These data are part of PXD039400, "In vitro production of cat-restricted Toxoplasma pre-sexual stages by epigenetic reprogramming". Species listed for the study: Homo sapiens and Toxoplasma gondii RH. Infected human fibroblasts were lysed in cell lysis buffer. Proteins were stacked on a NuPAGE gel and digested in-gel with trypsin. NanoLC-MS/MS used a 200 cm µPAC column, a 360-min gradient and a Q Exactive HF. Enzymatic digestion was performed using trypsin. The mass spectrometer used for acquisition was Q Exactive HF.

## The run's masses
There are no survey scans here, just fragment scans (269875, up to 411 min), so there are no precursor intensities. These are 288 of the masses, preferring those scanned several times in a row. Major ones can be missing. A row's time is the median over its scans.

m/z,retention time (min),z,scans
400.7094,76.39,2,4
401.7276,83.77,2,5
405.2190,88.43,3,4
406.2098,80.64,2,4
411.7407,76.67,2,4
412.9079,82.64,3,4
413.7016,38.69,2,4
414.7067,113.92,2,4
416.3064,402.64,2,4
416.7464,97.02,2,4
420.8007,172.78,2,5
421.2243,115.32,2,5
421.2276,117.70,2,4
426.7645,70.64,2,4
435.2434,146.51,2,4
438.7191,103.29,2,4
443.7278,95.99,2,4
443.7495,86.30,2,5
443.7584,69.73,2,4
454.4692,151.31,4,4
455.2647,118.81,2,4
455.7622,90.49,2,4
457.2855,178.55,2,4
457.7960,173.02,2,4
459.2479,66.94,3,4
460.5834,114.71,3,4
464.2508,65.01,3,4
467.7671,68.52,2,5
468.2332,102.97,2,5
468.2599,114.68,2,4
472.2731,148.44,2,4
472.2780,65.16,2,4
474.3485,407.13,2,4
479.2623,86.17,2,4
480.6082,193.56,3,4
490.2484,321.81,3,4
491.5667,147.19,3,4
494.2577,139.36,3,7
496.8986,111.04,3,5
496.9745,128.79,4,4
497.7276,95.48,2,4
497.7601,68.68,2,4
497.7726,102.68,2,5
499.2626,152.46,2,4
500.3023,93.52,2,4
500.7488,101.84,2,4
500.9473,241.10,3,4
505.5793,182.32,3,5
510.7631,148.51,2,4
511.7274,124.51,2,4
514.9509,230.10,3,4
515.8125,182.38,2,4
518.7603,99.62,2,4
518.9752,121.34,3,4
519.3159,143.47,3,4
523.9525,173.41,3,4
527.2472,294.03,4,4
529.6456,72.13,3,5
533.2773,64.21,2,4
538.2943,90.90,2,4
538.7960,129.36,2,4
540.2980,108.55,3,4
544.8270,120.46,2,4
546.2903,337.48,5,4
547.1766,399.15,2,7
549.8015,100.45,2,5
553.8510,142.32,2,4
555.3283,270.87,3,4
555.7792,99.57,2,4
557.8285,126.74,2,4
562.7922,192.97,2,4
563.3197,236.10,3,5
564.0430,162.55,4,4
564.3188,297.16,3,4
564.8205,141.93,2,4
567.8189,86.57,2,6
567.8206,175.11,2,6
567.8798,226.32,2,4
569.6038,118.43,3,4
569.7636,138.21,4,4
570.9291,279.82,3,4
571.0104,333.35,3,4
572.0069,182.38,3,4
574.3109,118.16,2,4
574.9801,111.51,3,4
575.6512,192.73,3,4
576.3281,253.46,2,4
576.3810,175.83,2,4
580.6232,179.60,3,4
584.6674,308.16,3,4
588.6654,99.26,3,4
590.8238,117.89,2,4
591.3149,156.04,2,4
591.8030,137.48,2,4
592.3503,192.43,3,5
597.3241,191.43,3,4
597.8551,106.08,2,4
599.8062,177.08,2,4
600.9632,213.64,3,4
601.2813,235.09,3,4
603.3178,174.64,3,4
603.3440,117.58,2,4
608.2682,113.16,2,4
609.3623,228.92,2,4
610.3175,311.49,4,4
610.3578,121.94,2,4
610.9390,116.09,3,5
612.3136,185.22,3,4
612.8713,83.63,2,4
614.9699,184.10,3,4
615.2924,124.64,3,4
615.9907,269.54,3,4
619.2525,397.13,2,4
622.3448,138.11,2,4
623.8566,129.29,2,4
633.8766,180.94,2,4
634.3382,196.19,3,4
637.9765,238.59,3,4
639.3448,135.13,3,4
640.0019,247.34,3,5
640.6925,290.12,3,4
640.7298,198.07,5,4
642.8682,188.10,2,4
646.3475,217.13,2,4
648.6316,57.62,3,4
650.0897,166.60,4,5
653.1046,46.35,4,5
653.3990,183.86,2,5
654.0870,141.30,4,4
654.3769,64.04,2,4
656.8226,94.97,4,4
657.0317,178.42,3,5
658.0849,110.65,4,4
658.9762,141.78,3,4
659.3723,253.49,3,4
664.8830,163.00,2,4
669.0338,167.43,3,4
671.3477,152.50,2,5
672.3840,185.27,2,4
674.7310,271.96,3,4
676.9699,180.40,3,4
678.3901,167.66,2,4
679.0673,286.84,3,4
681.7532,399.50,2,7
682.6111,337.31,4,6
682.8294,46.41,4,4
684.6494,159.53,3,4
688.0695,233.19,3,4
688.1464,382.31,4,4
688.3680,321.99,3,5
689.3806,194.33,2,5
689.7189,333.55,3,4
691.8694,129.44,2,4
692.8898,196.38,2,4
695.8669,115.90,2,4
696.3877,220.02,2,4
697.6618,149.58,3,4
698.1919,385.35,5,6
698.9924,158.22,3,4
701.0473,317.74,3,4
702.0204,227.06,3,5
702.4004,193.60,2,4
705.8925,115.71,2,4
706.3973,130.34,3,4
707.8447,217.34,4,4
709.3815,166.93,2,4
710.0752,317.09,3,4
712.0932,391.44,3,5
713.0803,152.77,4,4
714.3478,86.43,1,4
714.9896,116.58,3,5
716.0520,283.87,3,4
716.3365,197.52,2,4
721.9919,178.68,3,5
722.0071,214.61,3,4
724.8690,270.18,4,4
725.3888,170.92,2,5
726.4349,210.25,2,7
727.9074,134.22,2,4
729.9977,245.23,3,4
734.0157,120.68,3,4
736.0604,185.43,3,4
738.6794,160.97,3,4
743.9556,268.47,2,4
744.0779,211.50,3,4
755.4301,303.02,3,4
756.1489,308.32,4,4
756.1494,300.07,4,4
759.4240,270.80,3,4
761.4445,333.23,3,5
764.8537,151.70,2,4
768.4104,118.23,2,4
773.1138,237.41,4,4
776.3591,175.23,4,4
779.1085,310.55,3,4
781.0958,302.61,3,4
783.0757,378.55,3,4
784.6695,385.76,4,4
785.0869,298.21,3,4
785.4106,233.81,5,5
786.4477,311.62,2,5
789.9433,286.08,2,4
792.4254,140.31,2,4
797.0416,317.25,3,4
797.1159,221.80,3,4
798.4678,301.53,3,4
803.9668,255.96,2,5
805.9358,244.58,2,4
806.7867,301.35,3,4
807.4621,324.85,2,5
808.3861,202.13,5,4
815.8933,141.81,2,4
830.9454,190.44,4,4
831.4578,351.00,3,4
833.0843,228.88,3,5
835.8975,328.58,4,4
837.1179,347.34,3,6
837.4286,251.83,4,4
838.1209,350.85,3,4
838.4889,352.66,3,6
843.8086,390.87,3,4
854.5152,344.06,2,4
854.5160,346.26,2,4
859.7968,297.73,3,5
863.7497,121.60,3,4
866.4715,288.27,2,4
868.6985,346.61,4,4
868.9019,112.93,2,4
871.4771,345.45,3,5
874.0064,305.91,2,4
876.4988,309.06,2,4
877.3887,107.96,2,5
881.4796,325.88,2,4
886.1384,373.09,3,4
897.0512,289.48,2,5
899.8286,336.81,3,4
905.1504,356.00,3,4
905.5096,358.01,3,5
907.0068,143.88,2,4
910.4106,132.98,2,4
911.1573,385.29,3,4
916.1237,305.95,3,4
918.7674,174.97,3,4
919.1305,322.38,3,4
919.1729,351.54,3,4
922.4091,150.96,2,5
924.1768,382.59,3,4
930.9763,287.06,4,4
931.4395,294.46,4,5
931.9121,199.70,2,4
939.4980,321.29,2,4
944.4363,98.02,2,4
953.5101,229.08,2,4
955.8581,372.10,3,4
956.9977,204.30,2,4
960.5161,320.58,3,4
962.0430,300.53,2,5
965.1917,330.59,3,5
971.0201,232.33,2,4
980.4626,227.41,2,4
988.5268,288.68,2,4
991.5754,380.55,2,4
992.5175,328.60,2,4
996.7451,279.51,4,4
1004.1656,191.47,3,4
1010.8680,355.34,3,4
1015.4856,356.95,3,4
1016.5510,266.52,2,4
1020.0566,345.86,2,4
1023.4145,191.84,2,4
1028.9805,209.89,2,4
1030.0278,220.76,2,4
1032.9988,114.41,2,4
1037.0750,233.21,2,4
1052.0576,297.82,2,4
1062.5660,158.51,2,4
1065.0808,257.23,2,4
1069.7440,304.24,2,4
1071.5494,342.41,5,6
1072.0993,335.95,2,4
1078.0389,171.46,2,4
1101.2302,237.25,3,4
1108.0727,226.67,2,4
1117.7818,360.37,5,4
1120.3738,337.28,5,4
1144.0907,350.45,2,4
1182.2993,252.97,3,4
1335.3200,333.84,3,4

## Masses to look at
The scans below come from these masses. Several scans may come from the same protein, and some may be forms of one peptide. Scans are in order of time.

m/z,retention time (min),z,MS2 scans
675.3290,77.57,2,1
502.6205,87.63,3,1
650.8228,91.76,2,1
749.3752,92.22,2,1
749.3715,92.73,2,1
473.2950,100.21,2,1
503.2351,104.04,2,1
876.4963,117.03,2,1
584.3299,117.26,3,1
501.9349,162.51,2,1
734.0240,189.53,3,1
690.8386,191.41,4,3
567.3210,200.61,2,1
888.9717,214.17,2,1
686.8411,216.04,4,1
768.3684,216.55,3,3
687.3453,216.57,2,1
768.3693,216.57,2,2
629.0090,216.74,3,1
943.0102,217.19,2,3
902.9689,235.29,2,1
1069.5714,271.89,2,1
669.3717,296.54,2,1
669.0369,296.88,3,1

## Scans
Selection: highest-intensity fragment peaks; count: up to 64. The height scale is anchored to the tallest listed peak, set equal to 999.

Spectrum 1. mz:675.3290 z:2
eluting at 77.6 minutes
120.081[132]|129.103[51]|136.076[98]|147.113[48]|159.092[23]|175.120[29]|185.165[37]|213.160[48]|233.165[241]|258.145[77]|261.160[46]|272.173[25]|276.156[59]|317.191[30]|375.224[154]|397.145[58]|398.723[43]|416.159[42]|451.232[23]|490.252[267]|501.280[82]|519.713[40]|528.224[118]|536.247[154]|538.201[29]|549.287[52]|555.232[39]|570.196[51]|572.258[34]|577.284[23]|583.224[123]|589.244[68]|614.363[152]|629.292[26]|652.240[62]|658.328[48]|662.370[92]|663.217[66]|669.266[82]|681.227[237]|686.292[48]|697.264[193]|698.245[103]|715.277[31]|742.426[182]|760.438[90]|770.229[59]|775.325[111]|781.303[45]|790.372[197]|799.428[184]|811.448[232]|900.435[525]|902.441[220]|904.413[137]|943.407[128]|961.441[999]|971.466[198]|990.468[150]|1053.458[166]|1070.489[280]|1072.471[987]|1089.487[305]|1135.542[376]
Plausible peptides:
- FLQGNNWDVEK: 99%
From: CRAL-TRIO domain-containing protein C3H8.02 (BN1205_060220, B9PVW9, Toxoplasma gondii)
Fragment matches:
m/z 147.113: y1
m/z 276.156: y2
m/z 375.224: y3
m/z 490.252: y4
m/z 790.372: y6
m/z 904.413: y7
m/z 961.441: y8
m/z 1089.487: y9
m/z 261.160: b2
m/z 129.103: y1-18
m/z 258.145: y2-18
m/z 1072.471: y9-17
m/z 536.247: y9-18^2+
m/z 233.165: a2
m/z 416.159: int(NWD)
m/z 120.081: imm F
m/z 159.092: imm W

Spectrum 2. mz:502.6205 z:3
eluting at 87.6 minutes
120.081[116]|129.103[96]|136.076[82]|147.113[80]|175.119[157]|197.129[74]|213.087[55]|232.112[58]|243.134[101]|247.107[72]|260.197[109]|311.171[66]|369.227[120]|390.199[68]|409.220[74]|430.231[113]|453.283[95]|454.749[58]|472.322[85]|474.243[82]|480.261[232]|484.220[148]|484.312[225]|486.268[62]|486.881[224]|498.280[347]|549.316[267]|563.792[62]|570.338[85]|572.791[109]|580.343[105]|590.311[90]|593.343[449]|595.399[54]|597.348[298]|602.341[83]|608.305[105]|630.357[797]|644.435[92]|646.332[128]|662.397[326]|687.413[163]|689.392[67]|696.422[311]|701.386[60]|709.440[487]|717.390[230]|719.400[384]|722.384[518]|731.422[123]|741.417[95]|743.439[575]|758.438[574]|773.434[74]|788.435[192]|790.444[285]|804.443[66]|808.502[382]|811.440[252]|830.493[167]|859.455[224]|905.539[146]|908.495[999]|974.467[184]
Plausible peptides:
- QIVSAVPDVVSVHR: 99%
From: Protein phosphatase 2C domain-containing protein (BN1205_085790, B9QP93, Toxoplasma gondii)
Fragment matches:
m/z 175.119: y1
m/z 498.280: y4
m/z 597.348: y5
m/z 696.422: y6
m/z 811.440: y7
m/z 908.495: y8
m/z 454.749: y8^2+
m/z 689.392: y13^2+
m/z 480.261: y4-18
m/z 580.343: b6-18
Probable co-eluting peptide: QYAGLDHELAFSR, charge 3, m/z 502.92; its peaks: y3 409.220, y5 593.343, y6 722.384, y8 974.467

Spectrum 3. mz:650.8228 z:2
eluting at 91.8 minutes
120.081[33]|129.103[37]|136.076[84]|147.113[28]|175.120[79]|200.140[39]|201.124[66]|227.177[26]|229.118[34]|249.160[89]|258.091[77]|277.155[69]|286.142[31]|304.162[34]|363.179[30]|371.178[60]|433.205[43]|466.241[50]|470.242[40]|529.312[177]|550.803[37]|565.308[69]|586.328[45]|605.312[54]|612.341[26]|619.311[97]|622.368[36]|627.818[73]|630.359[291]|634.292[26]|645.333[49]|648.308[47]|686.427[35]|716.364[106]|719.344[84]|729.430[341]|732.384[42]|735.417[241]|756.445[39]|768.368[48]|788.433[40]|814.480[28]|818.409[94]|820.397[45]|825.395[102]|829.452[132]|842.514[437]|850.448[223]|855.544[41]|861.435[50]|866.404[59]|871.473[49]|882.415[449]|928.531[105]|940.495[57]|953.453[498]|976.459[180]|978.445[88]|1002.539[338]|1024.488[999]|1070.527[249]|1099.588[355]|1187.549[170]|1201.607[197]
Plausible peptides:
- IYAAGGYLEMGR: 99%
From: Protein phosphatase 2C domain-containing protein (BN1205_085790, B9QP93, Toxoplasma gondii)
Fragment matches:
m/z 175.120: y1
m/z 363.179: y3
m/z 605.312: y5
m/z 768.368: y6
m/z 825.395: y7
m/z 882.415: y8
m/z 953.453: y9
m/z 1024.488: y10
m/z 1187.549: y11
m/z 277.155: b2
m/z 249.160: a2
m/z 136.076: imm Y
Probable co-eluting peptide: VVPC[Carbamidomethyl]LVTPVTGR, charge 2, m/z 649.37; its peaks: y5 529.312, y6 630.359, y7 729.430, y8 842.514, y9 1002.539, y10 1099.588

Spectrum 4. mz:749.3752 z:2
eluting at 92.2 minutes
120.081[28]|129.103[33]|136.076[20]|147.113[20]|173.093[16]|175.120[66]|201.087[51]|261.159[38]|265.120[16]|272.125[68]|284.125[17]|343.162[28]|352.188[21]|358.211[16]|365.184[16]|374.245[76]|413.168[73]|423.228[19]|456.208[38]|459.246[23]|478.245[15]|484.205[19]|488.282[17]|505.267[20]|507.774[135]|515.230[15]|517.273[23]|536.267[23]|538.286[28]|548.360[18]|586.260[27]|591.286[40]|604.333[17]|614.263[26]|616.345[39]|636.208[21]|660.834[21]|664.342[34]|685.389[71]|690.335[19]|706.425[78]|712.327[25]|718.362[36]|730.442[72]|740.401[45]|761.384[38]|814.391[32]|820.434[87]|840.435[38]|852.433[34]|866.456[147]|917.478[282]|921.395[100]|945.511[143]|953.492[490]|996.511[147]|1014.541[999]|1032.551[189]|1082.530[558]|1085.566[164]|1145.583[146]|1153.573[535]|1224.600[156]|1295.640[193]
Plausible peptides:
- APDEAPPGVFLGGDR: 99%
From: Protein phosphatase 2C domain-containing protein (BN1205_085790, B9QP93, Toxoplasma gondii)
Fragment matches:
m/z 175.120: y1
m/z 517.273: y5
m/z 664.342: y6
m/z 820.434: y8
m/z 917.478: y9
m/z 459.246: y9^2+
m/z 1014.541: y10
m/z 507.774: y10^2+
m/z 1085.566: y11
m/z 284.125: b3
m/z 413.168: b4
m/z 484.205: b5
m/z 456.208: a5
m/z 120.081: imm F
Probable co-eluting peptide: AEAAAESC[Carbamidomethyl]SAFILR, charge 2, m/z 748.36; its peaks: b2 201.087, b3 272.125, b4 343.162, y4 548.360, y6 706.425, y7 866.456, y8 953.492, y9 1082.530, y10 1153.573, y11 1224.600, y12 1295.640

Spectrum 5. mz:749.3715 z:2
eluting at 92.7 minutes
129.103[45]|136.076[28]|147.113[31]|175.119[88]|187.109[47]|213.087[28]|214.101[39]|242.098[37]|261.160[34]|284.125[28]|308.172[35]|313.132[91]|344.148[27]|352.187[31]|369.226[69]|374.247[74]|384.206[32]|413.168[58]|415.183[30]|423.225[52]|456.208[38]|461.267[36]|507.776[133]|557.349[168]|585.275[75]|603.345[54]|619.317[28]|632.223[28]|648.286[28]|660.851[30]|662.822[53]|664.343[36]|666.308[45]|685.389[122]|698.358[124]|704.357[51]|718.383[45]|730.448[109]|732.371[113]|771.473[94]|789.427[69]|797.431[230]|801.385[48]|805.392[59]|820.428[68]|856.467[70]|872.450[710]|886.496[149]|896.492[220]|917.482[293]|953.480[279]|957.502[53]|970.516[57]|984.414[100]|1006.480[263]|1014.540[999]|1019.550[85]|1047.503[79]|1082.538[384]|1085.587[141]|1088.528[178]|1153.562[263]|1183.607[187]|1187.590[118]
Same precursor as scan 4. Recurring here: scan 4's b4, y1, y6, y8, y9, y10, y10^2+ and y11.
Plausible peptides:
- APDEAPPGVFLGGDR: 99%
From: Protein phosphatase 2C domain-containing protein (BN1205_085790, B9QP93, Toxoplasma gondii)
Fragment matches:
m/z 175.119: y1
m/z 664.343: y6
m/z 820.428: y8
m/z 917.482: y9
m/z 1014.540: y10
m/z 507.776: y10^2+
m/z 1085.587: y11
m/z 284.125: b3
m/z 413.168: b4

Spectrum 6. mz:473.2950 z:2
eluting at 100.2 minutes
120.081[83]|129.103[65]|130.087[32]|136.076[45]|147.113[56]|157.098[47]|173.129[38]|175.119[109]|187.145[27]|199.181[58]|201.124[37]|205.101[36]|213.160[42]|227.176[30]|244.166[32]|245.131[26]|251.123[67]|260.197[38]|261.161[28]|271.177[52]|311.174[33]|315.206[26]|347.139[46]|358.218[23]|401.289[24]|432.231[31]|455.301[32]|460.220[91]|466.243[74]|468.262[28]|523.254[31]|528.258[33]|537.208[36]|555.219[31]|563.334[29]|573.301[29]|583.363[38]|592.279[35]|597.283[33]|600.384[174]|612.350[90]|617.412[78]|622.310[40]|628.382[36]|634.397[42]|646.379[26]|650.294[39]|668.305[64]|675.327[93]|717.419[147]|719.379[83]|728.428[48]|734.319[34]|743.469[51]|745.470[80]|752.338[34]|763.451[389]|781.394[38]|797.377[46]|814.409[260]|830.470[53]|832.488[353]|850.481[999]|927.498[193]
Plausible peptides:
- LSQMLIIK: 99%
From: CRAL-TRIO domain-containing protein C3H8.02 (BN1205_060220, B9PVW9, Toxoplasma gondii)
Fragment matches:
m/z 147.113: y1
m/z 260.197: y2
m/z 617.412: y5
m/z 745.470: y6
m/z 832.488: y7
m/z 201.124: b2
m/z 460.220: b4
m/z 573.301: b5
m/z 129.103: y1-18
m/z 130.087: y1-17
m/z 600.384: y5-17
m/z 728.428: y6-17
m/z 311.174: b3-18
m/z 173.129: a2
m/z 432.231: a4
m/z 347.139: int(SQM)
m/z 358.218: int(MLI)

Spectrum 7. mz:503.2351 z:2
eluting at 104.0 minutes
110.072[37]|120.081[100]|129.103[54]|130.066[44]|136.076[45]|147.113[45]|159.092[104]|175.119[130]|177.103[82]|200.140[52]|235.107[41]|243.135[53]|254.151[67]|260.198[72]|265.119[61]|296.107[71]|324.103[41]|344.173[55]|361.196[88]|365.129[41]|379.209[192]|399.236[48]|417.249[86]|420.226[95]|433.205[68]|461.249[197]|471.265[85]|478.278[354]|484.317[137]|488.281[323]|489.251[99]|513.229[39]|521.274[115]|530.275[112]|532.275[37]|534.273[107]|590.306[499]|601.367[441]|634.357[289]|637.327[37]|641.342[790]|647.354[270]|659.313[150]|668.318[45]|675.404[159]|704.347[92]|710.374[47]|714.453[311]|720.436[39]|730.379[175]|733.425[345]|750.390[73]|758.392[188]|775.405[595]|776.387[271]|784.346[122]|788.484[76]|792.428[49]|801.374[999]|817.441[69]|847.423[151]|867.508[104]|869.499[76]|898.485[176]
Plausible peptides:
- GFC[Carbamidomethyl]YVFGR: 99%
From: CRAL-TRIO domain-containing protein C3H8.02 (BN1205_060220, B9PVW9, Toxoplasma gondii)
Fragment matches:
m/z 175.119: y1
m/z 379.209: y3
m/z 478.278: y4
m/z 641.342: y5
m/z 801.374: y6
m/z 365.129: b3
m/z 361.196: y3-18
m/z 461.249: y4-17
m/z 784.346: y6-17
m/z 177.103: a2
m/z 120.081: imm F
m/z 136.076: imm Y
Probable co-eluting peptide: EYILALER, charge 2, m/z 503.78; its peaks: y3 417.249, y4 488.281, y5 601.367, y6 714.453

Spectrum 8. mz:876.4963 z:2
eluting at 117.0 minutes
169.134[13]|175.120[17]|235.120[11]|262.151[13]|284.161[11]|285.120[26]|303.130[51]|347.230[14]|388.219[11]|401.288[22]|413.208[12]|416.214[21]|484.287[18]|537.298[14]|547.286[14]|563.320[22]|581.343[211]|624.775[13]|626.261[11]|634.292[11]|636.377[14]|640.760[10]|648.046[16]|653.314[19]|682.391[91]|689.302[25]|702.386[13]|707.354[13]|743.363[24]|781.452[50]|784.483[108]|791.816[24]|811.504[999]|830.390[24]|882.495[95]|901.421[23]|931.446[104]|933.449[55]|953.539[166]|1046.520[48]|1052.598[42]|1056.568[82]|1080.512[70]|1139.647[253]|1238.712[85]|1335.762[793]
Plausible peptides:
- STNLPVSVATVTPHLSK as its M+1 isotope: 99%
From: CRAL-TRIO domain-containing protein C3H8.02 (BN1205_060220, B9PVW9, Toxoplasma gondii)
Fragment matches:
m/z 347.230: y3
m/z 484.287: y4
m/z 581.343: y5
m/z 682.391: y6
m/z 781.452: y7
m/z 882.495: y8
m/z 953.539: y9
m/z 1052.598: y10
m/z 1139.647: y11
m/z 1238.712: y12
m/z 1335.762: y13
m/z 303.130: b3
m/z 416.214: b4
m/z 563.320: y5-18
m/z 285.120: b3-18
m/z 388.219: a4
m/z 235.120: int(PH)
m/z 284.161: int(PVS)

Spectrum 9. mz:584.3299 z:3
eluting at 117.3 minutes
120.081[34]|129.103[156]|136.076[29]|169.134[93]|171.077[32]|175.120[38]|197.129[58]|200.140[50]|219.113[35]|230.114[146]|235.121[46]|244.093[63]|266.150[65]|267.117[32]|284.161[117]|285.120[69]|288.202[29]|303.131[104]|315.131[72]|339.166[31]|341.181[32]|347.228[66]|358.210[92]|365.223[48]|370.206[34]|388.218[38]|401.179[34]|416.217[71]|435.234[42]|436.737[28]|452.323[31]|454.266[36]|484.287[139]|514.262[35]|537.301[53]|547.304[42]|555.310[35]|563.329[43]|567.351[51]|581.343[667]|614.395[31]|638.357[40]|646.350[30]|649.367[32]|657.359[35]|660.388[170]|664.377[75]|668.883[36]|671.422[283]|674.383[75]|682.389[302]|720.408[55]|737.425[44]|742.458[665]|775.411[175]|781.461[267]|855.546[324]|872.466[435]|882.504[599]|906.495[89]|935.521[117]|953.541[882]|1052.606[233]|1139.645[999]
Plausible peptides:
- STNLPVSVATVTPHLSK: 99%
From: CRAL-TRIO domain-containing protein C3H8.02 (BN1205_060220, B9PVW9, Toxoplasma gondii)
Fragment matches:
m/z 347.228: y3
m/z 484.287: y4
m/z 581.343: y5
m/z 682.389: y6
m/z 781.461: y7
m/z 882.504: y8
m/z 953.541: y9
m/z 1052.606: y10
m/z 1139.645: y11
m/z 303.131: b3
m/z 416.217: b4
m/z 129.103: y1-18
m/z 563.329: y5-18
m/z 664.377: y6-18
m/z 935.521: y9-18
m/z 171.077: b2-18
m/z 285.120: b3-18
m/z 388.218: a4
m/z 169.134: int(PV-28)
m/z 197.129: int(PV)
m/z 235.121: int(PH)
m/z 266.150: int(PVS-18)
m/z 284.161: int(PVS)
m/z 435.234: int(VTPH)
m/z 454.266: int(PVSVA)

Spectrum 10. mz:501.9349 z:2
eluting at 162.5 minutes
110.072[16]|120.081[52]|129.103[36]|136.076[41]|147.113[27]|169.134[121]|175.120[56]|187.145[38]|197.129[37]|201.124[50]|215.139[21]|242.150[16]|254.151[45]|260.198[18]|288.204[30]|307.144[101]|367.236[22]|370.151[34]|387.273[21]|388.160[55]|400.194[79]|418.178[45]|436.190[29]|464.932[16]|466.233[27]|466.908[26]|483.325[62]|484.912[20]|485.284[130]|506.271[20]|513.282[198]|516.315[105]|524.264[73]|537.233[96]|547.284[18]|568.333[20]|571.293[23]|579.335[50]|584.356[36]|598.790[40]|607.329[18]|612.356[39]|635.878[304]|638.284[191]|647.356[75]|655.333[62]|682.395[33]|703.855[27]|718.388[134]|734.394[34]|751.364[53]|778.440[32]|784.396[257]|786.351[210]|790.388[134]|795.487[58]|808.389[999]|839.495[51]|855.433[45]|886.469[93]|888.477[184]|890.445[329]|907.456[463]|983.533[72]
Plausible peptides: unknown

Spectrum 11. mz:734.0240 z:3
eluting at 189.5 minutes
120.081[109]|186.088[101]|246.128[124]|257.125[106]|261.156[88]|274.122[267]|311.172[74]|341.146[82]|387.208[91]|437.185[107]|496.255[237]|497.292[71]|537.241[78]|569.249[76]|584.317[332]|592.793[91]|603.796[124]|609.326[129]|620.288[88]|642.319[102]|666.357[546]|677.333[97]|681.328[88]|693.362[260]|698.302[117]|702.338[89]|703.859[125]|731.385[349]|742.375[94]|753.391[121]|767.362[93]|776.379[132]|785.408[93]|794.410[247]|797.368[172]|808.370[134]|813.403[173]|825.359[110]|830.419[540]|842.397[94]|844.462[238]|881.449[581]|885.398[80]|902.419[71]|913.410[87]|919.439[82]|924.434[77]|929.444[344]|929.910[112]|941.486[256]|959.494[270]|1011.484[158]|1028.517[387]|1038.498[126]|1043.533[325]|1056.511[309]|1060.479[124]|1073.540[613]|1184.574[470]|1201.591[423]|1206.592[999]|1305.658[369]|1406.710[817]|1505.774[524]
Plausible peptides:
- IC[Carbamidomethyl]LYTSNFQNDLFSHVNK: 99%
From: CRAL-TRIO domain-containing protein C3H8.02 (BN1205_060220, B9PVW9, Toxoplasma gondii)
Fragment matches:
m/z 261.156: y2
m/z 584.317: y5
m/z 731.385: y6
m/z 844.462: y7
m/z 959.494: y8
m/z 1073.540: y9
m/z 1201.591: y10
m/z 274.122: b2
m/z 387.208: b3
m/z 941.486: y8-18
m/z 1056.511: y9-17
m/z 1184.574: y10-17
m/z 592.793: y10-17^2+
m/z 246.128: a2
m/z 437.185: int(C[Carbamidomethyl]LY)
m/z 120.081: imm F

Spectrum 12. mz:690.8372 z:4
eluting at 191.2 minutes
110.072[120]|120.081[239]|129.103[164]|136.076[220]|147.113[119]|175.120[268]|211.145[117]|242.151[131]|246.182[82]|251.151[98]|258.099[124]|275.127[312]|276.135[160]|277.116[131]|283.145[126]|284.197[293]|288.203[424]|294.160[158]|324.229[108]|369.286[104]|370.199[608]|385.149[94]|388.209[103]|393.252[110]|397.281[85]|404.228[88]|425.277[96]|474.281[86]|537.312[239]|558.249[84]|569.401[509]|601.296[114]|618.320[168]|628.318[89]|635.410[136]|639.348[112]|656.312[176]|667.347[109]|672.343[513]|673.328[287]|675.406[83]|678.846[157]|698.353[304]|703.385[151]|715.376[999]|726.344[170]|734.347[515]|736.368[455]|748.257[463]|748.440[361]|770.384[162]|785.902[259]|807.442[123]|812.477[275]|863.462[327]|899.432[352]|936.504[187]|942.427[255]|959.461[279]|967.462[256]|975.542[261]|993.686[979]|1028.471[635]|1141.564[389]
Plausible peptides:
- EALKNEPNM[Oxidation]FVDTVFSDDRYVVR: 90%
From: CRAL-TRIO domain-containing protein C3H8.02 (BN1205_060220, B9PVW9, Toxoplasma gondii)
Fragment matches:
m/z 175.120: y1
m/z 807.442: y6
m/z 404.228: y6^2+
m/z 628.318: y10^2+
m/z 678.846: y11^2+
m/z 736.368: y12^2+
m/z 785.902: y13^2+
m/z 675.406: y5-17
m/z 667.347: b6-18
m/z 120.081: imm F
m/z 136.076: imm Y

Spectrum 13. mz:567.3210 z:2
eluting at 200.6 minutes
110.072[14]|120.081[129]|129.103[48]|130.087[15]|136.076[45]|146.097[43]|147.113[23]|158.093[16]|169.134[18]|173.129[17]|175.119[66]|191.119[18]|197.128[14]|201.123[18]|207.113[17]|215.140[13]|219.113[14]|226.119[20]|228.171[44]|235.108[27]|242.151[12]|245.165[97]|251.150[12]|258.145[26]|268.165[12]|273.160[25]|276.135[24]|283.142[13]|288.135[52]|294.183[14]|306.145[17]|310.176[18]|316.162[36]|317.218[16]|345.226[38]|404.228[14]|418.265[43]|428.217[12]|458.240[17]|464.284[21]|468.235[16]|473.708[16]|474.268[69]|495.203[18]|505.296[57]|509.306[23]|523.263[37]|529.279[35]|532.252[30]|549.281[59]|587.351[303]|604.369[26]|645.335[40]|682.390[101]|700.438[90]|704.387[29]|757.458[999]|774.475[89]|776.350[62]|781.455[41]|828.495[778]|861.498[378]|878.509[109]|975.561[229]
Plausible peptides:
- ASFAGLLEAVR: 99%
From: Protein phosphatase 2C domain-containing protein (BN1205_085790, B9QP93, Toxoplasma gondii)
Fragment matches:
m/z 175.119: y1
m/z 345.226: y3
m/z 474.268: y4
m/z 587.351: y5
m/z 294.183: y5^2+
m/z 700.438: y6
m/z 757.458: y7
m/z 828.495: y8
m/z 975.561: y9
m/z 306.145: b3
m/z 158.093: y1-17
m/z 288.135: b3-18
m/z 529.279: b6-18
m/z 191.119: int(FA-28)
m/z 207.113: int(SF-28)
m/z 219.113: int(FA)
m/z 235.108: int(SF)
m/z 242.151: int(AGL)
m/z 276.135: int(FAG)
m/z 120.081: imm F

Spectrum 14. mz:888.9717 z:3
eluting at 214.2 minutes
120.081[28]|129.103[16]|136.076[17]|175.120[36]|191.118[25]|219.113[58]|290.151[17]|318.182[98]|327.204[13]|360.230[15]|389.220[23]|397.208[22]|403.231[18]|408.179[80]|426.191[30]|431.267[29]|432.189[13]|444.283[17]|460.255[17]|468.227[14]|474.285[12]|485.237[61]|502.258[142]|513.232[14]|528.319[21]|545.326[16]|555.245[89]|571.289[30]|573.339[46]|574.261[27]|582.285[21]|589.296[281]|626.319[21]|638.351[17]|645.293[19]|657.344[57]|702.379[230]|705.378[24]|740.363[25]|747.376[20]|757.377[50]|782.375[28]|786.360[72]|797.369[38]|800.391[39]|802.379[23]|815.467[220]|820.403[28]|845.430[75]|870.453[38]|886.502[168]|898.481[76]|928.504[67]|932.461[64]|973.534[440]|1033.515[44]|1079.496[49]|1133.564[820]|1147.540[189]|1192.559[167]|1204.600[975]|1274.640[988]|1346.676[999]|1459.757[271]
Plausible peptides: none found
Several fragments fit a peptide of similar m/z: AFVLAAAC[Carbamidomethyl]SALLSPTER, charge 2, m/z 888.97; its peaks: y1 175.120, b2 219.113, b3 318.182, b4 431.267, y4 502.258, b6 573.339, y5 589.296, y6 702.379, y7 815.467, y8 886.502, y9 973.534, y10 1133.564, y11 1204.600, y13 1346.676, y14 1459.757

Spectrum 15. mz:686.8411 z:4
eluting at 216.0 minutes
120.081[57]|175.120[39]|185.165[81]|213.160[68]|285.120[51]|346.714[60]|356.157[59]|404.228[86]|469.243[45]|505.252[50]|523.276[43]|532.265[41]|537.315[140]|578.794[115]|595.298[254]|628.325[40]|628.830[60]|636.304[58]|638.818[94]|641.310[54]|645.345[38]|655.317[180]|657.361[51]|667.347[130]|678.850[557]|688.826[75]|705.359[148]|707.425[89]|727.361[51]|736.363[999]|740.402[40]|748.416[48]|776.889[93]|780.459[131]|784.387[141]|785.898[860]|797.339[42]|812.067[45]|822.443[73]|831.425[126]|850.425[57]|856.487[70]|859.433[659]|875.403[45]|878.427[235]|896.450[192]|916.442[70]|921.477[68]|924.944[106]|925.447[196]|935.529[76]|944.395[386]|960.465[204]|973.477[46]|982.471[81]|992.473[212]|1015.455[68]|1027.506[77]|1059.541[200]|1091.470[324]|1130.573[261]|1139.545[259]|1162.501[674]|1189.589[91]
Compared with scan 12, this peptide measures about 15.98 Da lighter. Recurring here: scan 12's y1, y6^2+, y10^2+, y11^2+, y12^2+ and y13^2+.
Plausible peptides:
- EALKNEPNMFVDTVFSDDRYVVR: 99%
From: CRAL-TRIO domain-containing protein C3H8.02 (BN1205_060220, B9PVW9, Toxoplasma gondii)
Fragment matches:
m/z 175.120: y1
m/z 346.714: y5^2+
m/z 404.228: y6^2+
m/z 505.252: y8^2+
m/z 578.794: y9^2+
m/z 628.325: y10^2+
m/z 678.850: y11^2+
m/z 736.363: y12^2+
m/z 785.898: y13^2+
m/z 859.433: y14^2+
m/z 924.944: y15^2+
m/z 896.450: b8
m/z 992.473: y8-17
m/z 1139.545: y9-17
m/z 727.361: y12-18^2+
m/z 776.889: y13-18^2+
m/z 850.425: y14-18^2+
m/z 916.442: y15-17^2+
m/z 667.347: b6-18
m/z 120.081: imm F
m/z 628.830: y10^2+ iso1
m/z 925.447: y15^2+ iso1
Probable co-eluting peptide: LVAFC[Carbamidomethyl]EWLAHE, charge 2, m/z 687.83; its peaks: b2 213.160, y2 285.120, y3 356.157, y4 469.243, y5 655.317, y7 944.395, y8 1091.470, y9 1162.501

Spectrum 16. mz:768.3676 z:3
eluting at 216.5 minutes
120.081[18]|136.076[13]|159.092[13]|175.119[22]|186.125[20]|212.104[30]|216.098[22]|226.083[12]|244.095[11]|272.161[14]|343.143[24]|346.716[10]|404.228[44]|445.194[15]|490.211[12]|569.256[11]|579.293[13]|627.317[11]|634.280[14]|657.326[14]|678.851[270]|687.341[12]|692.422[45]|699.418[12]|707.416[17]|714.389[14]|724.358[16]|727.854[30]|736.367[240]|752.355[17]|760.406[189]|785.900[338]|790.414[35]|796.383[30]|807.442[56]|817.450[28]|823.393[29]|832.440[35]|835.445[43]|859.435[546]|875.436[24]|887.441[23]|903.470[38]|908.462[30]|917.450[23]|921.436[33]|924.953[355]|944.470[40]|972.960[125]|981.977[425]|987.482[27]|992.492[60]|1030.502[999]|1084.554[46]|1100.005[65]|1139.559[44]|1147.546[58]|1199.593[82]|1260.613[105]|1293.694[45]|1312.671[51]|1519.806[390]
Relative to scan 15, the neutral mass is about 441.25 Da lighter. Shared peaks include scan 15's y1, y5^2+, y6^2+, y11^2+, y12^2+, y13^2+, y14^2+ and y15^2+.
Plausible peptides:
- NEPNMFVDTVFSDDRYVVR: 99%
From: CRAL-TRIO domain-containing protein C3H8.02 (BN1205_060220, B9PVW9, Toxoplasma gondii)
Fragment matches:
m/z 175.119: y1
m/z 692.422: y5
m/z 346.716: y5^2+
m/z 807.442: y6
m/z 404.228: y6^2+
m/z 678.851: y11^2+
m/z 736.367: y12^2+
m/z 785.900: y13^2+
m/z 859.435: y14^2+
m/z 924.953: y15^2+
m/z 981.977: y16^2+
m/z 1030.502: y17^2+
m/z 687.341: y17^3+
m/z 244.095: b2
m/z 992.492: y8-17
m/z 1139.559: y9-17
m/z 727.854: y12-17^2+
m/z 226.083: b2-18
m/z 216.098: a2
m/z 212.104: int(PN)
m/z 343.143: int(PNM)
m/z 490.211: int(PNMF)
m/z 120.081: imm F
m/z 136.076: imm Y

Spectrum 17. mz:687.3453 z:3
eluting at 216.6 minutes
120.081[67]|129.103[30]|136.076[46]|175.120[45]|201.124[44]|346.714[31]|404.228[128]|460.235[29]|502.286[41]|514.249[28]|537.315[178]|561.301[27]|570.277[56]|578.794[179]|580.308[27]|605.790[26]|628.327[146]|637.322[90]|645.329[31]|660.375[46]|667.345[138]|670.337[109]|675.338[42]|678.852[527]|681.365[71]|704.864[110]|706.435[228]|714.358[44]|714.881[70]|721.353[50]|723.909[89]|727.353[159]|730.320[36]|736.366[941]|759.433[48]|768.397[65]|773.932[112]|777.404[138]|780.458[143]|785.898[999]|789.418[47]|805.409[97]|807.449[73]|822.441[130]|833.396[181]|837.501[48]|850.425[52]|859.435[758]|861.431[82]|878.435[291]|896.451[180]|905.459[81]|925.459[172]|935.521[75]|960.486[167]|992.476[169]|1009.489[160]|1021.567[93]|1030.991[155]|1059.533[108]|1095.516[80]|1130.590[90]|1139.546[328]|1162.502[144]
Relative to scan 16, the neutral mass is about 243.07 Da lighter. The peaks in common include that scan's y1, y5^2+, y6, y6^2+, y11^2+, y12^2+, y13^2+ and y14^2+.
Plausible peptides:
- PNMFVDTVFSDDRYVVR: 90%
From: CRAL-TRIO domain-containing protein C3H8.02 (BN1205_060220, B9PVW9, Toxoplasma gondii)
Fragment matches:
m/z 175.120: y1
m/z 346.714: y5^2+
m/z 807.449: y6
m/z 404.228: y6^2+
m/z 578.794: y9^2+
m/z 628.327: y10^2+
m/z 678.852: y11^2+
m/z 736.366: y12^2+
m/z 785.898: y13^2+
m/z 859.435: y14^2+
m/z 905.459: y7-17
m/z 992.476: y8-17
m/z 1139.546: y9-17
m/z 570.277: y9-17^2+
m/z 670.337: y11-17^2+
m/z 727.353: y12-18^2+
m/z 850.425: y14-18^2+
m/z 201.124: int(TV)
m/z 120.081: imm F
m/z 136.076: imm Y

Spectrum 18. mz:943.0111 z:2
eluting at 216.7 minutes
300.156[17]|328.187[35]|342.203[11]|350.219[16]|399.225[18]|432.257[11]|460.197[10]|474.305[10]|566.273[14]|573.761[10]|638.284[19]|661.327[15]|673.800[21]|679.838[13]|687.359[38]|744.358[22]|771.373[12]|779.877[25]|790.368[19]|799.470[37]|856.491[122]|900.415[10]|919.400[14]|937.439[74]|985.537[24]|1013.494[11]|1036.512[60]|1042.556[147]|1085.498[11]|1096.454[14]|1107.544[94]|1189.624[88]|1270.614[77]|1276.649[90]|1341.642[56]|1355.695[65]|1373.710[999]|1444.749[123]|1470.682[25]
Plausible peptides:
- VLDLAPSFGEGPVEIVSR: 99%
From: Reticulon-like protein (BN1205_067430, B9PMP2, Toxoplasma gondii)
Fragment matches:
m/z 474.305: y4
m/z 799.470: y7
m/z 856.491: y8
m/z 985.537: y9
m/z 1042.556: y10
m/z 1189.624: y11
m/z 1276.649: y12
m/z 1373.710: y13
m/z 687.359: y13^2+
m/z 1444.749: y14
m/z 328.187: b3
m/z 1355.695: y13-18
m/z 300.156: int(DLA)
m/z 342.203: int(LDL)

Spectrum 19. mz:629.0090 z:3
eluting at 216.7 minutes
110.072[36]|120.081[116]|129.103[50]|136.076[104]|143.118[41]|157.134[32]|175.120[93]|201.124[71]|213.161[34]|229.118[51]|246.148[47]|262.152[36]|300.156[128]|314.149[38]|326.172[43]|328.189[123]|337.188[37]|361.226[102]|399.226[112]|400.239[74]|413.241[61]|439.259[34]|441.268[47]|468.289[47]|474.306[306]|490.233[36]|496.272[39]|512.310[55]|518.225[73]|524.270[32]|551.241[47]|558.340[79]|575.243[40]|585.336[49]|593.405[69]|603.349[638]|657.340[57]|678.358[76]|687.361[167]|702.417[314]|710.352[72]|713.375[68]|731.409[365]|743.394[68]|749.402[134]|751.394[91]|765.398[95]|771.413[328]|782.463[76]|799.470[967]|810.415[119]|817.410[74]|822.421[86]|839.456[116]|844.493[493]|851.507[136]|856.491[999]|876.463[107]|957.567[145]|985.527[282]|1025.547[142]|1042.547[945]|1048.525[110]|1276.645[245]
The same neutral mass as scan 18, in a different charge state and at about the same time. Recurring here: that scan's b3, y4, y7, y8, y9 and y13^2+.
Plausible peptides:
- VLDLAPSFGEGPVEIVSR: 99%
From: Reticulon-like protein (BN1205_067430, B9PMP2, Toxoplasma gondii)
Fragment matches:
m/z 175.120: y1
m/z 262.152: y2
m/z 474.306: y4
m/z 603.349: y5
m/z 702.417: y6
m/z 799.470: y7
m/z 400.239: y7^2+
m/z 856.491: y8
m/z 985.527: y9
m/z 687.361: y13^2+
m/z 213.161: b2
m/z 328.189: b3
m/z 441.268: b4
m/z 512.310: b5
m/z 585.336: y5-18
m/z 678.358: y13-18^2+
m/z 201.124: int(LD-28)
m/z 229.118: int(LD)
m/z 300.156: int(DLA)
m/z 326.172: int(PVE)
m/z 413.241: int(LDLA)
m/z 439.259: int(PVEI)
m/z 518.225: int(PSFGE)
m/z 120.081: imm F

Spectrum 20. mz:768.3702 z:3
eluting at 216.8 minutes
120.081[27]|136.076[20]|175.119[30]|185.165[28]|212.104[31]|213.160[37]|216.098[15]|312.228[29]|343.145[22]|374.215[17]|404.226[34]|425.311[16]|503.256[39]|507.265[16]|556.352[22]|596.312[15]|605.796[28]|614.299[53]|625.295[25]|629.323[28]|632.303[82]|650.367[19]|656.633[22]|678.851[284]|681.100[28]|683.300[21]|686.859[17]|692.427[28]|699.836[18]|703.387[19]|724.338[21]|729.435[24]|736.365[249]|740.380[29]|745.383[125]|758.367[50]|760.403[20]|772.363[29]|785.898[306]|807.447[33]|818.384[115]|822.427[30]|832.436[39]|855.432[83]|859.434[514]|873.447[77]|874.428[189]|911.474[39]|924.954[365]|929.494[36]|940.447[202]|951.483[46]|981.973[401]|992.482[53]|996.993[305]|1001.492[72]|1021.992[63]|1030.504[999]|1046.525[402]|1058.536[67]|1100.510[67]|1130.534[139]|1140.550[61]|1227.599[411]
Same precursor as scan 16 and at about the same time. Shared peaks include that scan's y6^2+, y11^2+, y12^2+, y13^2+, y14^2+, y15^2+, y16^2+ and y17^2+.
Plausible peptides:
- NEPNMFVDTVFSDDRYVVR: 90%
From: CRAL-TRIO domain-containing protein C3H8.02 (BN1205_060220, B9PVW9, Toxoplasma gondii)
Fragment matches:
m/z 175.119: y1
m/z 692.427: y5
m/z 807.447: y6
m/z 404.226: y6^2+
m/z 678.851: y11^2+
m/z 736.365: y12^2+
m/z 785.898: y13^2+
m/z 859.434: y14^2+
m/z 924.954: y15^2+
m/z 981.973: y16^2+
m/z 1030.504: y17^2+
m/z 992.482: y8-17
m/z 1021.992: y17-17^2+
m/z 216.098: a2
m/z 212.104: int(PN)
m/z 343.145: int(PNM)
m/z 120.081: imm F
m/z 136.076: imm Y

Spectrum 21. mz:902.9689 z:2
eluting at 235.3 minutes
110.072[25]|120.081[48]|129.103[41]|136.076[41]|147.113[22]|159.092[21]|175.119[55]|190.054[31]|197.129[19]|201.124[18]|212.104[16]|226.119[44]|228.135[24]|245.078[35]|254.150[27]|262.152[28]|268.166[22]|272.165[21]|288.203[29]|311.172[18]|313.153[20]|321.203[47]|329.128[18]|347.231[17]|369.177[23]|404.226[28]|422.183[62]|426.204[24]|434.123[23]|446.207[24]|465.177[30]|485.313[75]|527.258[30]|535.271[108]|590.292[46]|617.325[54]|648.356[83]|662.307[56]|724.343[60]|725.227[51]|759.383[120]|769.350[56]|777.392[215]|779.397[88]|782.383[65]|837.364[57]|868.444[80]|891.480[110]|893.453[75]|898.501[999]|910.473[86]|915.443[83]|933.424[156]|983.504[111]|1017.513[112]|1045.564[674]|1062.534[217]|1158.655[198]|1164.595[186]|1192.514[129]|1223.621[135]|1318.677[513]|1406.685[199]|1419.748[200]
Plausible peptides:
- ASINTC[Carbamidomethyl]LFPLAAEELR: 99%
From: HECT-type E3 ubiquitin transferase (BN1205_055630, V4Z409, Toxoplasma gondii)
Fragment matches:
m/z 175.119: y1
m/z 288.203: y2
m/z 617.325: y5
m/z 898.501: y8
m/z 1045.564: y9
m/z 1158.655: y10
m/z 1318.677: y11
m/z 1419.748: y12
m/z 272.165: b3
m/z 254.150: b3-18
m/z 369.177: b4-17
m/z 201.124: int(SI)
m/z 228.135: int(IN)
m/z 120.081: imm F

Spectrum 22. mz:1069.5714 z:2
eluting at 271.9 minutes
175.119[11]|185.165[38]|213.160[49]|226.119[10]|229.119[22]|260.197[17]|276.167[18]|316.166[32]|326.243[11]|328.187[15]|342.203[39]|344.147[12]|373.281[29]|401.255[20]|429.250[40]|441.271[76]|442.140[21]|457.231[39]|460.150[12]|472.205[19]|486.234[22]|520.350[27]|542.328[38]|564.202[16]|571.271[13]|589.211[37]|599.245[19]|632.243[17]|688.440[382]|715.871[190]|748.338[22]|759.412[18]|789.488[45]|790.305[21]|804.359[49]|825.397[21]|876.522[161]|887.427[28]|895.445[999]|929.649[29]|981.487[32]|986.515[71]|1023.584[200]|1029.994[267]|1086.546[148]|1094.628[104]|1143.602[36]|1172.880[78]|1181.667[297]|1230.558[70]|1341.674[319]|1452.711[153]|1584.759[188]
Plausible peptides:
- VIIDLDQC[Carbamidomethyl]SAFSTPAFILK: 99%
From: CRAL-TRIO domain-containing protein C3H8.02 (BN1205_060220, B9PVW9, Toxoplasma gondii)
Fragment matches:
m/z 260.197: y2
m/z 373.281: y3
m/z 520.350: y4
m/z 688.440: y6
m/z 789.488: y7
m/z 876.522: y8
m/z 1023.584: y9
m/z 1094.628: y10
m/z 1181.667: y11
m/z 1341.674: y12
m/z 1584.759: y14
m/z 213.160: b2
m/z 326.243: b3
m/z 441.271: b4
m/z 1452.711: y13-17
m/z 185.165: a2
m/z 229.119: int(ID)
m/z 316.166: int(PAF)
m/z 342.203: int(IID)
m/z 344.147: int(DLD)
m/z 429.250: int(PAFI)
m/z 457.231: int(IDLD)
m/z 472.205: int(DLDQ)

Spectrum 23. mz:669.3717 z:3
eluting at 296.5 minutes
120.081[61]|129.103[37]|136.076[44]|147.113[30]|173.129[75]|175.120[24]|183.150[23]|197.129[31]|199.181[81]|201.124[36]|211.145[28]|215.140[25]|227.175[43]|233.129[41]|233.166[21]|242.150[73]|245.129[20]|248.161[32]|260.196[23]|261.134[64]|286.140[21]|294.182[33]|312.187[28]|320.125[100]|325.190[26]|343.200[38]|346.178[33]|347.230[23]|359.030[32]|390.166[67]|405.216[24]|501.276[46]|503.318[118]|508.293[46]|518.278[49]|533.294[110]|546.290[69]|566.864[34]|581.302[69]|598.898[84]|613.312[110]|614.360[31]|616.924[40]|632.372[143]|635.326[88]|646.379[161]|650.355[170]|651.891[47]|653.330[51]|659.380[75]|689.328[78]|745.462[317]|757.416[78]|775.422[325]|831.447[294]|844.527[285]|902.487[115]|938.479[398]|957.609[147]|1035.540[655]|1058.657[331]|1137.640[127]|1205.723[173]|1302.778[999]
Plausible peptides:
- LIFGDLPLTPYELGEVTK as its M+1 isotope: 99%
From: CRAL-TRIO domain-containing protein C3H8.02 (BN1205_060220, B9PVW9, Toxoplasma gondii)
Fragment matches:
m/z 147.113: y1
m/z 248.161: y2
m/z 347.230: y3
m/z 533.294: y5
m/z 646.379: y6
m/z 775.422: y7
m/z 938.479: y8
m/z 1035.540: y9
m/z 518.278: y9^2+
m/z 227.175: b2
m/z 546.290: b5
m/z 659.380: b6
m/z 129.103: y1-18
m/z 757.416: y7-18
m/z 199.181: a2
m/z 286.140: int(GDL)
m/z 320.125: int(FGD)
m/z 390.166: int(PYE)
m/z 120.081: imm F
m/z 136.076: imm Y

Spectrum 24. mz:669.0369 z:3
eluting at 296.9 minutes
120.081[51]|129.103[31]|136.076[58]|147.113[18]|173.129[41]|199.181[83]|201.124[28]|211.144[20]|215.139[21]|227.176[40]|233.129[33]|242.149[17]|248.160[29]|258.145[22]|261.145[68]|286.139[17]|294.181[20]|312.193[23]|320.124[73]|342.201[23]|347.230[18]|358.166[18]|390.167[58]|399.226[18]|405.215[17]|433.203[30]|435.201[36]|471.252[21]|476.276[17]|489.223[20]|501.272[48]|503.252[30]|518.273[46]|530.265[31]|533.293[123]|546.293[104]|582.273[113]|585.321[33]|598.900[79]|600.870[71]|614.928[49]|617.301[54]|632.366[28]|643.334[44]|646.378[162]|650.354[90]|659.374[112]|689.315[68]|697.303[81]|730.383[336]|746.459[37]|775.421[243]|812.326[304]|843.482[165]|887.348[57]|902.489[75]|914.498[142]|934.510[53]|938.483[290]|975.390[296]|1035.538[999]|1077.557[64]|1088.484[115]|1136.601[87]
Plausible peptides:
- LIFGDLPLTPYELGEVTK: 99%
From: CRAL-TRIO domain-containing protein C3H8.02 (BN1205_060220, B9PVW9, Toxoplasma gondii)
Fragment matches:
m/z 147.113: y1
m/z 248.160: y2
m/z 347.230: y3
m/z 476.276: y4
m/z 533.293: y5
m/z 646.378: y6
m/z 775.421: y7
m/z 938.483: y8
m/z 1035.538: y9
m/z 518.273: y9^2+
m/z 227.176: b2
m/z 546.293: b5
m/z 659.374: b6
m/z 129.103: y1-18
m/z 258.145: y5-18^2+
m/z 199.181: a2
m/z 173.129: int(VT-28)
m/z 201.124: int(VT)
m/z 211.144: int(LP)
m/z 215.139: int(LT)
m/z 286.139: int(GDL)
m/z 294.181: int(PLT-18)
m/z 312.193: int(PLT)
m/z 320.124: int(FGD)
m/z 390.167: int(PYE)
m/z 399.226: int(LGEV)
m/z 503.252: int(PYEL)
m/z 689.315: int(PYELGE)
m/z 120.081: imm F
m/z 136.076: imm Y

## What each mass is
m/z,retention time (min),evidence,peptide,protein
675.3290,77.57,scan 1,FLQGNNWDVEK,CRAL-TRIO domain-containing protein C3H8.02 (B9PVW9)
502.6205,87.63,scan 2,QIVSAVPDVVSVHR,Protein phosphatase 2C domain-containing protein (B9QP93)
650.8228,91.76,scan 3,IYAAGGYLEMGR,Protein phosphatase 2C domain-containing protein (B9QP93)
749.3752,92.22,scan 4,APDEAPPGVFLGGDR,Protein phosphatase 2C domain-containing protein (B9QP93)
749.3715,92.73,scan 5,APDEAPPGVFLGGDR,Protein phosphatase 2C domain-containing protein (B9QP93)
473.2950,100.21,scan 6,LSQMLIIK,CRAL-TRIO domain-containing protein C3H8.02 (B9PVW9)
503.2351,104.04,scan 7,GFC[Carbamidomethyl]YVFGR,CRAL-TRIO domain-containing protein C3H8.02 (B9PVW9)
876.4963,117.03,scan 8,STNLPVSVATVTPHLSK as its M+1 isotope,CRAL-TRIO domain-containing protein C3H8.02 (B9PVW9)
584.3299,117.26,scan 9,STNLPVSVATVTPHLSK,CRAL-TRIO domain-containing protein C3H8.02 (B9PVW9)
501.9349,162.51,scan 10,unlabelled,-
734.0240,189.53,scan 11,IC[Carbamidomethyl]LYTSNFQNDLFSHVNK,CRAL-TRIO domain-containing protein C3H8.02 (B9PVW9)
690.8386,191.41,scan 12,EALKNEPNM[Oxidation]FVDTVFSDDRYVVR,CRAL-TRIO domain-containing protein C3H8.02 (B9PVW9)
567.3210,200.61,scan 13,ASFAGLLEAVR,Protein phosphatase 2C domain-containing protein (B9QP93)
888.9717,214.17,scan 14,unlabelled,-
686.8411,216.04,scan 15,EALKNEPNMFVDTVFSDDRYVVR,CRAL-TRIO domain-containing protein C3H8.02 (B9PVW9)
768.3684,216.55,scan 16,NEPNMFVDTVFSDDRYVVR,CRAL-TRIO domain-containing protein C3H8.02 (B9PVW9)
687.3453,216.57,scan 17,PNMFVDTVFSDDRYVVR,CRAL-TRIO domain-containing protein C3H8.02 (B9PVW9)
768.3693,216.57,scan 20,NEPNMFVDTVFSDDRYVVR,CRAL-TRIO domain-containing protein C3H8.02 (B9PVW9)
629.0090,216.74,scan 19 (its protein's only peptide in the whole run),VLDLAPSFGEGPVEIVSR,Reticulon-like protein (B9PMP2) (rests on one peptide)
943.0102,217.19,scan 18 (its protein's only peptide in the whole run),VLDLAPSFGEGPVEIVSR,Reticulon-like protein (B9PMP2) (rests on one peptide)
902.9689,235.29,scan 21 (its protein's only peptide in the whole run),ASINTC[Carbamidomethyl]LFPLAAEELR,HECT-type E3 ubiquitin transferase (V4Z409) (rests on one peptide)
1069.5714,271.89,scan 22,VIIDLDQC[Carbamidomethyl]SAFSTPAFILK,CRAL-TRIO domain-containing protein C3H8.02 (B9PVW9)
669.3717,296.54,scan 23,LIFGDLPLTPYELGEVTK as its M+1 isotope,CRAL-TRIO domain-containing protein C3H8.02 (B9PVW9)
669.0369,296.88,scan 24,LIFGDLPLTPYELGEVTK,CRAL-TRIO domain-containing protein C3H8.02 (B9PVW9)

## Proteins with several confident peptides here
- Scans 1, 6, 7, 8, 9, 11, 12, 15, 16, 17, 20, 22, 23 and 24: 10 peptides of CRAL-TRIO domain-containing protein C3H8.02 (BN1205_060220, B9PVW9, Toxoplasma gondii). These scans cover residues 88-105, 108-141, 154-178, 227-245, 259-266 and 290-307 of its 335 residues.
- Scans 2, 3, 4, 5 and 13: 4 peptides of Protein phosphatase 2C domain-containing protein (BN1205_085790, B9QP93, Toxoplasma gondii). These scans cover residues 477-491, 560-570, 647-658 and 685-698 of its 909 residues.